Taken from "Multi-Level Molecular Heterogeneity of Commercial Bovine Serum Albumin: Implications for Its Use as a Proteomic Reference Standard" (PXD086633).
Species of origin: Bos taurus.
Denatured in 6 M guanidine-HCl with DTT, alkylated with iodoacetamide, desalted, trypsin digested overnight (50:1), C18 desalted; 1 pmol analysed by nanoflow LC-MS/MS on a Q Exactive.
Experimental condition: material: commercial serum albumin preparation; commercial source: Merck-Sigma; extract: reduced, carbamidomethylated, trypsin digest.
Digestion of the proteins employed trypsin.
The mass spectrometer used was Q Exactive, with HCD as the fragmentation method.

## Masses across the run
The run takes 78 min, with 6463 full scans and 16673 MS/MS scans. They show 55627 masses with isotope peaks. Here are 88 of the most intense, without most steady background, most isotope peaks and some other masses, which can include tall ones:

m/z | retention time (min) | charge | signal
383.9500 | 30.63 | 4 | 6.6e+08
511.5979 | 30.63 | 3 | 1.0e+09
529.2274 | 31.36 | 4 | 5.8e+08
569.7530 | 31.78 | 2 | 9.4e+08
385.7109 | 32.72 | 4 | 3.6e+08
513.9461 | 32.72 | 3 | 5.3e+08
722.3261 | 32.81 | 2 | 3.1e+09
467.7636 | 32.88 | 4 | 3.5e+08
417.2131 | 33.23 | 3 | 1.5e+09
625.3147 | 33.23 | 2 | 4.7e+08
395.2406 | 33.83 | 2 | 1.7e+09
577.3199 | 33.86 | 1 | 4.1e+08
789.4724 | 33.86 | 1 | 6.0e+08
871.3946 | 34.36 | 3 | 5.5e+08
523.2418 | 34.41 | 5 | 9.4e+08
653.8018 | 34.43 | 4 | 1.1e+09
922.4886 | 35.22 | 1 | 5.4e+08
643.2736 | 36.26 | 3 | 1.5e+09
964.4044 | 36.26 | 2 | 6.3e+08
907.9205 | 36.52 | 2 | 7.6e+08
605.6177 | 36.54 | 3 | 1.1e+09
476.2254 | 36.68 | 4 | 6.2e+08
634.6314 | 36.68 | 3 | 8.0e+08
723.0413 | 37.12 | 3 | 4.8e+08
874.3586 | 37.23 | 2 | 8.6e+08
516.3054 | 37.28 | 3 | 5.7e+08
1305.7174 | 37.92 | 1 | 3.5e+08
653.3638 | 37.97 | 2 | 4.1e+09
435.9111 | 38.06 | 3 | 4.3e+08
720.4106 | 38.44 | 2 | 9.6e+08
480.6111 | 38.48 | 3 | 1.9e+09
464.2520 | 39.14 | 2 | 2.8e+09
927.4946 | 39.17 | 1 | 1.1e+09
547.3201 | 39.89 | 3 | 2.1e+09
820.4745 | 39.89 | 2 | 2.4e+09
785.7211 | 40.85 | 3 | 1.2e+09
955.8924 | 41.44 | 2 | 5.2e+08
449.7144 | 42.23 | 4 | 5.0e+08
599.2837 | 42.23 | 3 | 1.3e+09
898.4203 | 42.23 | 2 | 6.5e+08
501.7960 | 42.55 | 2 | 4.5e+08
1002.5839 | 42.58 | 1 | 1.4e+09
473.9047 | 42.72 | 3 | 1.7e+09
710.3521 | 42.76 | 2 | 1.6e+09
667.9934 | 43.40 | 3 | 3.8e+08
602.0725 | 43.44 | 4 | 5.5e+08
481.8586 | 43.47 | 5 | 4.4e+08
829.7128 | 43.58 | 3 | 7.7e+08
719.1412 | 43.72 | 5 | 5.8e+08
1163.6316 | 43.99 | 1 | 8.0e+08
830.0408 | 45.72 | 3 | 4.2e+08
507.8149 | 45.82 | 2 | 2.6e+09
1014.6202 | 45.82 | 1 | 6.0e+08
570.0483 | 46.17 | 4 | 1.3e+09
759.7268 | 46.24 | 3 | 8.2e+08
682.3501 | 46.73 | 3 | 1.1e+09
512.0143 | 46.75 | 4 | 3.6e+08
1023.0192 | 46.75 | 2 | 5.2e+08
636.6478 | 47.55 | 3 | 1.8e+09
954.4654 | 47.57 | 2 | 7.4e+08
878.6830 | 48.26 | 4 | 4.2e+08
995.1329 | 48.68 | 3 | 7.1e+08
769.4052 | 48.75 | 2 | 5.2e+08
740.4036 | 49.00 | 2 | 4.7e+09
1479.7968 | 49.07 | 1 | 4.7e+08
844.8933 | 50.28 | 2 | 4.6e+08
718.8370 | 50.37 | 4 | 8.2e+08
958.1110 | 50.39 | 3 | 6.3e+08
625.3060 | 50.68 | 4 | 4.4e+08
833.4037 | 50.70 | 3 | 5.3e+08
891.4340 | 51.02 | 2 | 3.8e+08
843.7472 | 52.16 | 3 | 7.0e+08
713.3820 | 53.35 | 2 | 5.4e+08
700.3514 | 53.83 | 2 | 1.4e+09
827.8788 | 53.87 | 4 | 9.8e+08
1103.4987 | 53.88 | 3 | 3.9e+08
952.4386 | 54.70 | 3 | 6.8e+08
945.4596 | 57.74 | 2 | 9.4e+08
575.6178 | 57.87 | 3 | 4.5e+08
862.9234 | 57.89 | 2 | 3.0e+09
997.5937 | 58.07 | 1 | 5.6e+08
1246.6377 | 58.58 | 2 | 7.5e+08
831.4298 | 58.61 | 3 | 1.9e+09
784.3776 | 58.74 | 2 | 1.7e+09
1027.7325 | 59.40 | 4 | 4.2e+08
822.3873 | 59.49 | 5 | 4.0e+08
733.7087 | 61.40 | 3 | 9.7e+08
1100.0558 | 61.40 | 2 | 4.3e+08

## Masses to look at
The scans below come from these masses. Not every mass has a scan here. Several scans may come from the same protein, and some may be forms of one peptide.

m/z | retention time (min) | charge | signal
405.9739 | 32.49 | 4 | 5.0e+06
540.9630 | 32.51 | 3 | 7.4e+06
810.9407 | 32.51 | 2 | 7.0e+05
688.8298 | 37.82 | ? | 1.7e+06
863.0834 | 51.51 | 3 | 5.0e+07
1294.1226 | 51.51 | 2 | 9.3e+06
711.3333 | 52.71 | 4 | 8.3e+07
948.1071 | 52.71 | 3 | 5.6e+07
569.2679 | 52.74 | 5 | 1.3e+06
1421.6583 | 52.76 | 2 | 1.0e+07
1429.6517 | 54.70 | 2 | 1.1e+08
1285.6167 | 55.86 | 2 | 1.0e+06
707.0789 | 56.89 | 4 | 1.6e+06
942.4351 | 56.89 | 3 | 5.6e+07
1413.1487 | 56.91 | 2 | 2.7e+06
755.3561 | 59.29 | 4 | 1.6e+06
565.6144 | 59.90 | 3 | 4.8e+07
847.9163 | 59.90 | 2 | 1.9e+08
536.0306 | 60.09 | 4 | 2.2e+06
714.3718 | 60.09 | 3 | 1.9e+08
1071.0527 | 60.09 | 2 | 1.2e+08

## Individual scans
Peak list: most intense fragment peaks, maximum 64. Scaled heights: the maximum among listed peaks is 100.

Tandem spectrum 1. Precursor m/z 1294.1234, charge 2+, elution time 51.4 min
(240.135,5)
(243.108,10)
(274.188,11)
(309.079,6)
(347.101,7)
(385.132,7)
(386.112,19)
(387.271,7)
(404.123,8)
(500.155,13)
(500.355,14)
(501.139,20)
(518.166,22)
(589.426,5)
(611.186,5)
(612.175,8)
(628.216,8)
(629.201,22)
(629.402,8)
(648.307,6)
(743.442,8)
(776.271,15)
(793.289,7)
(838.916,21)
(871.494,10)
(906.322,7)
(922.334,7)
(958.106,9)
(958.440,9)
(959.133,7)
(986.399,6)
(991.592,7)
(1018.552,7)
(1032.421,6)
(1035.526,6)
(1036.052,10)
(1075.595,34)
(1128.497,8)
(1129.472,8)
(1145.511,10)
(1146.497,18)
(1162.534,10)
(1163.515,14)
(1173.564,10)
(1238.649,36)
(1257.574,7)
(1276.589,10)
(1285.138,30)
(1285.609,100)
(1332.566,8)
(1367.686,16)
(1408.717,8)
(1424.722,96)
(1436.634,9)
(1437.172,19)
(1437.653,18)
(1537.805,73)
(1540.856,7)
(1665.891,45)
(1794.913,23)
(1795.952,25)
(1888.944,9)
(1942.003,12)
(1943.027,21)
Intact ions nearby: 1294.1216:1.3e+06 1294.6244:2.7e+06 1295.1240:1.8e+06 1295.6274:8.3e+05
Assignments:
ion	m/z
b2	243.108
y2	274.188
b3-H2O	385.132
b3-NH3	386.112
y3	387.271
int C(+57.02)DQ	404.123
b4-H2O	500.155
y4	500.355
b4-NH3	501.139
b4	518.166
b5-H2O	628.216
b5-NH3	629.201
y5	629.402
y6	743.442
b6-NH3	776.271
b6	793.289
y7	871.494
b7	922.334
y8	1018.552
b8-H2O	1032.421
y17^2	1035.526
y9	1075.595
b9-H2O	1145.511
b9-NH3	1146.497
b9	1163.515
y10	1238.649
prec-NH3^2	1285.609
b11-NH3	1332.566
y11	1367.686
y12	1424.722
y13	1537.805
y14	1665.891
y15	1794.913
y16	1942.003
Top hit: QNC(+57.02)DQFEKLGEYGFQNELIVR - 0.99
From: a variant or close relative of Albumin (ALB, P02769)

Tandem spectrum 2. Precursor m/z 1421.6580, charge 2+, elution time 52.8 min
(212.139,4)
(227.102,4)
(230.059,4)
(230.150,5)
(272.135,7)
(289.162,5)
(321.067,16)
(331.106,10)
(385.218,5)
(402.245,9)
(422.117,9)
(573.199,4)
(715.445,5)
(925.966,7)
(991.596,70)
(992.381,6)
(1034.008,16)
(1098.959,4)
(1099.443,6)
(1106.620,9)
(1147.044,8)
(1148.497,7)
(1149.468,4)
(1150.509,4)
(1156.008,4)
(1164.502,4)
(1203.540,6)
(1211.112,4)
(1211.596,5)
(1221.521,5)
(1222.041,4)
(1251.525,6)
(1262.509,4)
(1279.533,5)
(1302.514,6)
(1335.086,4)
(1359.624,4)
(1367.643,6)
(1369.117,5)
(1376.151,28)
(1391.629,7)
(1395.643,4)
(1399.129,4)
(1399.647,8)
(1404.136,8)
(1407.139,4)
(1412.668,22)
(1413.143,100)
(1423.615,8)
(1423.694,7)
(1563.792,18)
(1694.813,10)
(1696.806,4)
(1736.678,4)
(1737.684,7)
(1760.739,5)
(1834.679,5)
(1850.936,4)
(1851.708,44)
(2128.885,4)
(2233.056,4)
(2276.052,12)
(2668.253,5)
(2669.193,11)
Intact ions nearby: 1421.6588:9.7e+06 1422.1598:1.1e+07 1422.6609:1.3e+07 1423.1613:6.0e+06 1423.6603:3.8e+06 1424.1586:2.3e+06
Assignments:
ion	m/z
int TK-H2O	212.139
int PE	227.102
int TK	230.150
y2-NH3	272.135
y2	289.162
b2	321.067
y3-NH3	385.218
y3	402.245
b3	422.117
int PC(+57.02)AED	573.199
y6	715.445
y15^2	925.966
y8	991.596
b8	992.381
y17^2	1034.008
b18-H2O^2	1098.959
b18-NH3^2	1099.443
y9	1106.620
y19^2	1147.044
b9	1148.497
b19^2	1164.502
y20^2	1211.112
a10	1251.525
b10-NH3	1262.509
b10	1279.533
prec-H2O^2	1412.668
prec-NH3^2	1413.143
y13	1563.792
y14	1694.813
b14	1736.678
b14 13C	1737.684
b15-NH3	1834.679
y15	1850.936
b15	1851.708
y19-NH3	2276.052
Top hit: C(+57.02)C(+57.02)TKPESERMPC(+57.02)AEDYLSLILNR - 0.99
From: a variant or close relative of Albumin (ALB, P02769)

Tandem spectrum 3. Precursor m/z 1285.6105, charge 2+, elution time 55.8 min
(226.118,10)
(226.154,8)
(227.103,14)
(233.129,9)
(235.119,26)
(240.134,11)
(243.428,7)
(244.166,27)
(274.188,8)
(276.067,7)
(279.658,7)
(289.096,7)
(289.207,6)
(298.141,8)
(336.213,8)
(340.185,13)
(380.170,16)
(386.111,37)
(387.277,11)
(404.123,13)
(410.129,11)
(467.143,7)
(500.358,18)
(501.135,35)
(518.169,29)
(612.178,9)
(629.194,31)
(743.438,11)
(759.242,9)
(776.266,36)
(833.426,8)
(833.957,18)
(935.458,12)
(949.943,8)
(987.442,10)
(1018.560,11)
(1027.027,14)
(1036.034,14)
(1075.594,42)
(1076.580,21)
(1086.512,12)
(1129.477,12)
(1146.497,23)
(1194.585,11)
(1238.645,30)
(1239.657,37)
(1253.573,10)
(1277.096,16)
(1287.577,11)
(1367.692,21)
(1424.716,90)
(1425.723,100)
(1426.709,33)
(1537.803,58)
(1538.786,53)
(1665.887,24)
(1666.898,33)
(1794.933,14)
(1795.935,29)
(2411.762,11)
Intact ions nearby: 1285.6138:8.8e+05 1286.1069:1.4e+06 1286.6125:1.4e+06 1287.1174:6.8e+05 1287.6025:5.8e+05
Relative to scan 1, this peptide measures about 17.03 Da lighter. The peaks in common include scan 1's y8, y9, y10, y11, y12, y13, y14 and y15. Moved by the same mass: that scan's b4 to 501.135, b6 to 776.266, b9 to 1146.497.
Assignments:
ion	m/z
y2	274.188
int C(+57.02)D	276.067
b3	386.111
y3	387.277
int C(+57.02)DQ	404.123
y4	500.358
b4	501.135
int NC(+57.02)DQ	518.169
b5-NH3	612.178
b5	629.194
y6	743.438
b6-NH3	759.242
b6	776.266
y8	1018.560
y17-NH3^2	1027.027
y9	1075.594
b9-NH3	1129.477
b9	1146.497
y10	1238.645
y10 13C	1239.657
prec-NH3^2	1277.096
y11	1367.692
y12	1424.716
y12 13C	1425.723
y13	1537.803
y14	1665.887
y14 13C	1666.898
y15	1794.933
y15 13C	1795.935
Top hit: (-17.03)-QNC(+57.02)DQFEKLGEYGFQNELIVR - 0.99
From: a variant or close relative of Albumin (ALB, P02769)

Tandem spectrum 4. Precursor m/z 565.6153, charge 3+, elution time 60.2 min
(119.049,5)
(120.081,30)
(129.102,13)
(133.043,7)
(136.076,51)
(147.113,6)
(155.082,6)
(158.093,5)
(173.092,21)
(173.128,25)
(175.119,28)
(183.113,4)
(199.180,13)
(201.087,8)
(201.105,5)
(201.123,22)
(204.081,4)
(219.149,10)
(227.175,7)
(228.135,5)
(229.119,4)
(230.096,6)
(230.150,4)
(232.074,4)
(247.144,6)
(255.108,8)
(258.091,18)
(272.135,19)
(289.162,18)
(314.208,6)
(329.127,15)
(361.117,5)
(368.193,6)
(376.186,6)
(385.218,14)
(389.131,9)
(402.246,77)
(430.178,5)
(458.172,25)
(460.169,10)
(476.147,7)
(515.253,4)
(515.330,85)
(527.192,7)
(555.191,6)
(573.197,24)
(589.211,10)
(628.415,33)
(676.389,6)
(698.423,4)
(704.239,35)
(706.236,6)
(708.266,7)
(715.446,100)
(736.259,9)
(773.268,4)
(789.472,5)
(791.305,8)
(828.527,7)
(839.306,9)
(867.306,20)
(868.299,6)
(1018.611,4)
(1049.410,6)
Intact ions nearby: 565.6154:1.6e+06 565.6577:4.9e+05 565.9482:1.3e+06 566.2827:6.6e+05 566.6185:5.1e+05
Relative to scan 2, the neutral mass is about 1147.48 Da lighter. The peaks in common include scan 2's y2, y3 and y6. Shifted by that mass: that scan's b14 to 589.211 (b5 here), b15 to 704.239 (b6 here).
Assignments:
ion	m/z
imm C(cam)	133.043
imm Y	136.076
y1-NH3	158.093
int AE-CO	173.092
int LS-CO	173.128
y1	175.119
int LS-H2O	183.113
int LI-CO	199.180
int AE	201.087
a2	201.105
int LS	201.123
int C(+57.02)A-CO	204.081
int LI	227.175
int LN	228.135
int PC(+57.02)-CO	230.096
int C(+57.02)A	232.074
int PC(+57.02)	258.091
y2-NH3	272.135
y2	289.162
int LSL	314.208
int PC(+57.02)A	329.127
int C(+57.02)AE	361.117
y3-NH3	385.218
b3	389.131
y3	402.246
int PC(+57.02)AE	458.172
b4	460.169
int C(+57.02)AED	476.147
y4	515.330
int PC(+57.02)AED	573.197
b5	589.211
y5	628.415
y6-NH3	698.423
b6	704.239
y6	715.446
int PC(+57.02)AEDY	736.259
y7	828.527
a7	839.306
b7	867.306
b9-H2O	1049.410
Top hit: MPC(+57.02)AEDYLSLILNR - 0.99
From: a variant or close relative of Albumin (ALB, P02769)

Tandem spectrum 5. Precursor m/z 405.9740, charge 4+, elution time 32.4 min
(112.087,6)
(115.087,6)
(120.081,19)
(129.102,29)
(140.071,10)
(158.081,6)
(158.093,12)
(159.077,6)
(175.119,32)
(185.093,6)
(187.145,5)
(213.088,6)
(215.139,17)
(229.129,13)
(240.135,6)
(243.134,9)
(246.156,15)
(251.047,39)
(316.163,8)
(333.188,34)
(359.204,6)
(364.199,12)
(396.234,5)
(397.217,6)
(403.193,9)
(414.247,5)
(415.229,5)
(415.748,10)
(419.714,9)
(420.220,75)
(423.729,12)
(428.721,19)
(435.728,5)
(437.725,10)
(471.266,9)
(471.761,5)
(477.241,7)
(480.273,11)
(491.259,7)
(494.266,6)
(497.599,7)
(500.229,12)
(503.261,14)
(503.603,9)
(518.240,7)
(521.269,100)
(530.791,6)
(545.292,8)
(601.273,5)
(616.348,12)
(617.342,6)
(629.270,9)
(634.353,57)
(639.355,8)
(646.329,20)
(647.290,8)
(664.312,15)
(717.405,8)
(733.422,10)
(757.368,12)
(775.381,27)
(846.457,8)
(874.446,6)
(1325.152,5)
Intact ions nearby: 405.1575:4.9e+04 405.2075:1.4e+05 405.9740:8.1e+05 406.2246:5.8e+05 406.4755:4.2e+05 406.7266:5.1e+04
Assignments:
ion	m/z
imm R-NH3	112.087
y1-NH3	158.093
int SA	159.077
y1	175.119
a2	215.139
y2-NH3	229.129
b2	243.134
y2	246.156
b5^2	316.163
y3	333.188
int REK-H2O	396.234
y4-NH3	403.193
int REK	414.247
y4	420.220
b7-H2O^2	435.728
b8^2	494.266
y13^3	503.261
int ETMR	518.240
y5	521.269
y6-H2O	616.348
y6	634.353
y11^2	639.355
y7	733.422
Top hit: IETMREKVLTSSAR - 0.99
From: a variant or close relative of Albumin (ALB, P02769)

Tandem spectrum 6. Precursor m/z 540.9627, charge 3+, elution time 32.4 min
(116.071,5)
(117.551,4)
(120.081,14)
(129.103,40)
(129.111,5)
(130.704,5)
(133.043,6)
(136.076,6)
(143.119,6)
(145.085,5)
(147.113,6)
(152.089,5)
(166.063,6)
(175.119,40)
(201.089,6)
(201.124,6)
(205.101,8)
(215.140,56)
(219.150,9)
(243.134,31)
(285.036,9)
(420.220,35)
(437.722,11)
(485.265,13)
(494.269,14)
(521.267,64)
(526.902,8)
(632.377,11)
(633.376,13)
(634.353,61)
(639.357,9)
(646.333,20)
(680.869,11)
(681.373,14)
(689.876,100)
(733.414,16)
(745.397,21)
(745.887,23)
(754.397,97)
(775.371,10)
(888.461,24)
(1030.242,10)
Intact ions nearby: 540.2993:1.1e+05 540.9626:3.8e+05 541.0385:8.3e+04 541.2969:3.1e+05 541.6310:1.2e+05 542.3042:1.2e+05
The same neutral mass as scan 5, at another charge and at about the same time. Shared peaks include that scan's b2, b8^2, y1, y4, y5, y6, y7 and y11^2.
Assignments:
ion	m/z
y1	175.119
a2	215.140
b2	243.134
y4	420.220
b8-H2O^2	485.265
b8^2	494.269
y5	521.267
y6	634.353
y11^2	639.357
y12-H2O^2	680.869
y12-H2O^2 13C	681.373
y12^2	689.876
y7	733.414
y13-H2O^2	745.397
y13-NH3^2	745.887
y13^2	754.397
b7	888.461
Top hit: IETMREKVLTSSAR - 0.99
From: a variant or close relative of Albumin (ALB, P02769)

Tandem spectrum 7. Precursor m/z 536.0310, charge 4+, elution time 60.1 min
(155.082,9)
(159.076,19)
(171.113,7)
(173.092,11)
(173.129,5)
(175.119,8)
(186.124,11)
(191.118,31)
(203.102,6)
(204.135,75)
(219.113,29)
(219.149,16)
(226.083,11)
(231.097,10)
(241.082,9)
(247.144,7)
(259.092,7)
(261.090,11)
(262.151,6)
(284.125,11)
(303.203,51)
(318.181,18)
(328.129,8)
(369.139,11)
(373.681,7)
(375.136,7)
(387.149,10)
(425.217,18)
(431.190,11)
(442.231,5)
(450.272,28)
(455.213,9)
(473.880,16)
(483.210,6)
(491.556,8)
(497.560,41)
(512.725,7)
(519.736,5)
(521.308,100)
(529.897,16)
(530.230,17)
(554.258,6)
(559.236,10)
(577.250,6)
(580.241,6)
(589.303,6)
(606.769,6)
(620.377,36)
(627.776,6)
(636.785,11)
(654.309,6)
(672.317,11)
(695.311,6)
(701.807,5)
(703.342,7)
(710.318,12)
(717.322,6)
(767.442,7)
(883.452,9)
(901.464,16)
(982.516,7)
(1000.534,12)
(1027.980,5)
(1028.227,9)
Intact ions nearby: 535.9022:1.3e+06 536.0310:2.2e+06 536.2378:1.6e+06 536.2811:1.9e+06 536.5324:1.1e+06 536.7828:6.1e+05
Assignments:
ion	m/z
b2-H2O	155.082
int VA	171.113
b2	173.092
y2-H2O	186.124
int AF-CO	191.118
int TE-CO	203.102
y2	204.135
int AF	219.113
int FV-CO	219.149
int TE	231.097
int EE-H2O	241.082
int FV	247.144
int EE	259.092
int ME	261.090
b3-H2O	284.125
y3	303.203
int FVA	318.181
int EEQ-H2O	369.139
int MEN	375.136
int EEQ	387.149
b8-H2O^2	442.231
y4	450.272
y5	521.308
b5	559.236
y6	620.377
b6-H2O	654.309
b6	672.317
y7	767.442
b8-H2O	883.452
b8	901.464
b9-H2O	982.516
b9	1000.534
Top hit: ATEEQLKTVMENFVAFVGK - 0.99
From: a variant or close relative of Albumin (ALB, P02769)

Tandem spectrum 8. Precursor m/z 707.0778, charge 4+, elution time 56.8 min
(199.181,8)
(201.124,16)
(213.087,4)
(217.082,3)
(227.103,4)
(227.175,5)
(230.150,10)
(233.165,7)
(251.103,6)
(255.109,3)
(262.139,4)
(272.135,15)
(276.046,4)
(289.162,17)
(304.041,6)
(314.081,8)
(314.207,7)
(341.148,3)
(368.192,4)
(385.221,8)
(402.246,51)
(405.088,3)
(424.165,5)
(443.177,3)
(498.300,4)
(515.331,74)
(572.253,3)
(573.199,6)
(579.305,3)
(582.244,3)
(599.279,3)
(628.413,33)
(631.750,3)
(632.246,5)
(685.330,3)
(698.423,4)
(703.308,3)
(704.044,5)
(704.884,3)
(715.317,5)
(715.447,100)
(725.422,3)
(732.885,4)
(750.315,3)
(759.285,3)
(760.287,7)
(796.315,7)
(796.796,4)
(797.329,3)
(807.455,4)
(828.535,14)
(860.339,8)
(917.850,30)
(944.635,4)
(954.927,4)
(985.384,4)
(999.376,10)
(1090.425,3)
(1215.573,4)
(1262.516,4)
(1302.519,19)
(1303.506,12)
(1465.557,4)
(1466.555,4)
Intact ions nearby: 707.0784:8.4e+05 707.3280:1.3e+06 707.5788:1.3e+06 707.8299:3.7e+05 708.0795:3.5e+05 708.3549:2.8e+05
Against scan 2, the neutral mass is about 17.02 Da lighter. The peaks in common include scan 2's y2, y3 and y6. Shifted by that mass: scan 2's b2 to 304.041, b3 to 405.088, b10 to 1262.516.
Assignments:
ion	m/z
int LI-CO	199.181
int LS	201.124
int ES	217.082
int PE	227.103
int LI	227.175
int TK	230.150
y2-NH3	272.135
a2	276.046
y2	289.162
b2	304.041
int LSL	314.207
y3-NH3	385.221
y3	402.246
b3	405.088
int PESE	443.177
y4-NH3	498.300
y4	515.331
int PC(+57.02)AED	573.199
int PESER	599.279
y5	628.413
b10^2	631.750
y6-NH3	698.423
y6	715.447
b6	759.285
b12^2	760.287
y7	828.535
b14^2	860.339
b15^2	917.850
b16^2	999.376
b18-H2O^2	1090.425
b10	1262.516
Top hit: C(+39.99)C(+57.02)TKPESERMPC(+57.02)AEDYLSLILNR - 0.90
From: a variant or close relative of Albumin (ALB, P02769)

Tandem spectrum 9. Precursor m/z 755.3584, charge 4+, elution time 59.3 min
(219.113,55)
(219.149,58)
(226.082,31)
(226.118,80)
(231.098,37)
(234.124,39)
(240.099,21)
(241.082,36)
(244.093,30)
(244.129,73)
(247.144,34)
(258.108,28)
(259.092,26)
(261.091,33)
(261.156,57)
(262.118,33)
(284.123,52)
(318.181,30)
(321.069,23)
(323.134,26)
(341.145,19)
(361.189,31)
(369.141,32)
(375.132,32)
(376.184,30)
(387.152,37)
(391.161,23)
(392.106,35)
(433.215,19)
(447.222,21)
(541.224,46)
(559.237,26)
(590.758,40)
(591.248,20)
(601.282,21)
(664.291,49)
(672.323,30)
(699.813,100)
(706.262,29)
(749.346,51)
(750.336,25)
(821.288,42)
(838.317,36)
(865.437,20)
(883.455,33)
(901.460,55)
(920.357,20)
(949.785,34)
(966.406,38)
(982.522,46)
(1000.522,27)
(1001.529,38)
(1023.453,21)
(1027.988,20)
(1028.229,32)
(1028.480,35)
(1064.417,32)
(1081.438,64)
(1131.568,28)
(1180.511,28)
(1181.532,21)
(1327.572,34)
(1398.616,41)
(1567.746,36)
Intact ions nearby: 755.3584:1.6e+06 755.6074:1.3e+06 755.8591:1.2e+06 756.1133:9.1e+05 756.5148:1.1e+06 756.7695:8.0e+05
Assignments:
ion	m/z
y2-H2O	244.129
int AAD	258.108
b3-H2O	284.123
int FVA	318.181
int NFV	361.189
int EEQ-H2O	369.141
int MEN	375.132
int EEQ	387.152
int ENF	391.161
int C(+57.02)C(+57.02)A	392.106
y9^2	541.224
b5	559.237
y10^2	590.758
y11^2	664.291
b6	672.323
y12^2	699.813
y13^2	749.346
y7-H2O	821.288
b8-H2O	883.455
b8	901.460
b9-H2O	982.522
b9	1000.522
y9-NH3	1064.417
y9	1081.438
b10	1131.568
y10	1180.511
y11	1327.572
y12	1398.616
Top hit: ATEEQLKTVMENFVAFVGK(+57.02)C(+57.02)C(+57.02)AADDK - 0.25; or ATEEQLKTVMENFVAFVGKC(+57.02)C(+57.02)AAD(+57.02)DK - 0.10; or another sequence or form - 0.65
From: a variant or close relative of Albumin (ALB, P02769), if the peptide is right

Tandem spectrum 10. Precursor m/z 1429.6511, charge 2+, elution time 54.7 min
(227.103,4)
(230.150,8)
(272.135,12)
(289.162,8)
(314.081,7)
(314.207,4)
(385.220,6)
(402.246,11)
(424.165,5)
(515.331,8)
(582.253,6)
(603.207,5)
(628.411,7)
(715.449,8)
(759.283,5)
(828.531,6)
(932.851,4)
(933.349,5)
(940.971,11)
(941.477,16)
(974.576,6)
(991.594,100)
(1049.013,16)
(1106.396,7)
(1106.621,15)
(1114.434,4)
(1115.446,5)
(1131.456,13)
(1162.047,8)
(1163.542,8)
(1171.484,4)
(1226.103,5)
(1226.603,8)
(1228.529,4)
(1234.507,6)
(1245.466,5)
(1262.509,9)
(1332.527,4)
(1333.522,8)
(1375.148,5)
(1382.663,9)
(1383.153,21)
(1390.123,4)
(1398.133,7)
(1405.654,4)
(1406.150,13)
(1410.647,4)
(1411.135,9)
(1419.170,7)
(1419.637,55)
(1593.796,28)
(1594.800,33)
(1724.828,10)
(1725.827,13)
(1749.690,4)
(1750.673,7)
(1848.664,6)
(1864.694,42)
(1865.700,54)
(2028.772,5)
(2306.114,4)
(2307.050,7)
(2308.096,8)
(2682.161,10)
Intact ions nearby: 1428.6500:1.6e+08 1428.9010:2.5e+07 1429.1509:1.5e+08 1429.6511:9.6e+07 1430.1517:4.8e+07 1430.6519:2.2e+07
Compared with scan 2, this peptide measures about 15.99 Da heavier. Shared peaks include scan 2's y2, y3, y6, y8 and y9.
Assignments:
ion	m/z
y2-NH3	272.135
y2	289.162
int LSL	314.207
y3-NH3	385.220
y3	402.246
y4	515.331
y5	628.411
y6	715.449
b6-NH3	759.283
y7	828.531
y8-NH3	974.576
y8	991.594
y9	1106.621
b9-NH3	1131.456
Top hit: C(+57.02)C(+57.02)TKPESERM(+15.99)PC(+57.02)AEDYLSLILNR - 0.90
From: a variant or close relative of Albumin (ALB, P02769)

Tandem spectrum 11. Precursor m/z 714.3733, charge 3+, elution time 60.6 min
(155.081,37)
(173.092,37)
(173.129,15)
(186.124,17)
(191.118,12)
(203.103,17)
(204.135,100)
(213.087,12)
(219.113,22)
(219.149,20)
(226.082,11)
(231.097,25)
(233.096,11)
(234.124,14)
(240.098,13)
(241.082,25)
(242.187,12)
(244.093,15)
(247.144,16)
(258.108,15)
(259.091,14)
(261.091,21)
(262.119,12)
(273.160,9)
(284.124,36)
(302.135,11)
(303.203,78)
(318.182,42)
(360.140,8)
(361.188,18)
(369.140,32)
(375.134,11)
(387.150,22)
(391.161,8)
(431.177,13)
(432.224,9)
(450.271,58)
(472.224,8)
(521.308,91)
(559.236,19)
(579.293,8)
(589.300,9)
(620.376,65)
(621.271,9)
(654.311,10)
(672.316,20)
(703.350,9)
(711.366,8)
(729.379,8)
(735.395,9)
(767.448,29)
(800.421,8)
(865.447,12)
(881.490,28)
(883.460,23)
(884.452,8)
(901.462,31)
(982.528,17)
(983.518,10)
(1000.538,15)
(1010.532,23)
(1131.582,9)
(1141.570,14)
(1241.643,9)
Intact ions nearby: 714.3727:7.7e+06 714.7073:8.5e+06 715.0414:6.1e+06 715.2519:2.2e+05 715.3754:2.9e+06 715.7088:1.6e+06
Same neutral mass as scan 7, at another charge and at about the same time. Shared peaks include scan 7's b8, b9, y2, y3, y4, y5, y6 and y7.
Assignments:
ion	m/z
b2-H2O	155.081
b2	173.092
y2-H2O	186.124
int AF-CO	191.118
int TE-CO	203.103
y2	204.135
int TE-H2O	213.087
int AF	219.113
int FV-CO	219.149
int EN-H2O	226.082
int TE	231.097
int ME-CO	233.096
int NF-CO	234.124
int EQ-H2O	240.098
int EE-H2O	241.082
int LK	242.187
int EN	244.093
int FV	247.144
int EQ	258.108
int EE	259.091
int ME	261.091
int NF	262.119
b3-H2O	284.124
b3	302.135
y3	303.203
int FVA	318.182
int TEE	360.140
int NFV	361.188
int EEQ-H2O	369.140
int MEN	375.134
int EEQ	387.150
int ENF	391.161
b4	431.177
int NFVA	432.224
y4	450.271
y5	521.308
b5	559.236
y6	620.376
b6-H2O	654.311
b6	672.316
y13^2	735.395
y7	767.448
b7	800.421
y8	881.490
b8-H2O	883.460
b8	901.462
b9-H2O	982.528
b9	1000.538
y9	1010.532
b10	1131.582
y10	1141.570
Top hit: ATEEQLKTVMENFVAFVGK - 0.99
From: a variant or close relative of Albumin (ALB, P02769)

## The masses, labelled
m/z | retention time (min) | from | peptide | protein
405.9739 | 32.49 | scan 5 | IETMREKVLTSSAR | a variant or close relative of ALB
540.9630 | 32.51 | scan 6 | IETMREKVLTSSAR | a variant or close relative of ALB
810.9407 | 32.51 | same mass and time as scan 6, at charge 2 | IETMREKVLTSSAR | a variant or close relative of ALB
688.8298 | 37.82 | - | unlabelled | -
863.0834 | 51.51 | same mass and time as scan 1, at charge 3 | QNC(+57.02)DQFEKLGEYGFQNELIVR | a variant or close relative of ALB
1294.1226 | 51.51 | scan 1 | QNC(+57.02)DQFEKLGEYGFQNELIVR | a variant or close relative of ALB
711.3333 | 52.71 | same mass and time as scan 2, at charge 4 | C(+57.02)C(+57.02)TKPESERMPC(+57.02)AEDYLSLILNR | a variant or close relative of ALB
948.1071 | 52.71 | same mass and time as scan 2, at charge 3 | C(+57.02)C(+57.02)TKPESERMPC(+57.02)AEDYLSLILNR | a variant or close relative of ALB
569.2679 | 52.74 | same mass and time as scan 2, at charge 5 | C(+57.02)C(+57.02)TKPESERMPC(+57.02)AEDYLSLILNR | a variant or close relative of ALB
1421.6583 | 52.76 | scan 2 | C(+57.02)C(+57.02)TKPESERMPC(+57.02)AEDYLSLILNR | a variant or close relative of ALB
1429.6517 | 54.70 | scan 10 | C(+57.02)C(+57.02)TKPESERM(+15.99)PC(+57.02)AEDYLSLILNR | a variant or close relative of ALB
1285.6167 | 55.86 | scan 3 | (-17.03)-QNC(+57.02)DQFEKLGEYGFQNELIVR | a variant or close relative of ALB
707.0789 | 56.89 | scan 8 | C(+39.99)C(+57.02)TKPESERMPC(+57.02)AEDYLSLILNR | a variant or close relative of ALB
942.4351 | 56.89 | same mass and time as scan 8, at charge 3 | C(+39.99)C(+57.02)TKPESERMPC(+57.02)AEDYLSLILNR | a variant or close relative of ALB
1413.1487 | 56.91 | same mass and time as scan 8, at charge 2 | C(+39.99)C(+57.02)TKPESERMPC(+57.02)AEDYLSLILNR | a variant or close relative of ALB
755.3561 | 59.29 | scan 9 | ATEEQLKTVMENFVAFVGK(+57.02)C(+57.02)C(+57.02)AADDK (only a guess) | a variant or close relative of ALB, if the peptide is right
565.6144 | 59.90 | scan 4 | MPC(+57.02)AEDYLSLILNR | a variant or close relative of ALB
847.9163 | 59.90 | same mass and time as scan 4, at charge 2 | MPC(+57.02)AEDYLSLILNR | a variant or close relative of ALB
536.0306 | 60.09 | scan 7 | ATEEQLKTVMENFVAFVGK | a variant or close relative of ALB
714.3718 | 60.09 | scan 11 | ATEEQLKTVMENFVAFVGK | a variant or close relative of ALB
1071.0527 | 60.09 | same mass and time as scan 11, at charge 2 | ATEEQLKTVMENFVAFVGK | a variant or close relative of ALB

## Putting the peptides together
- Scans 1, 2, 3, 4, 5, 6, 7, 8, 10 and 11: 5 peptides of Albumin (ALB, P02769) or of its close relatives. Scan 9 may belong here too.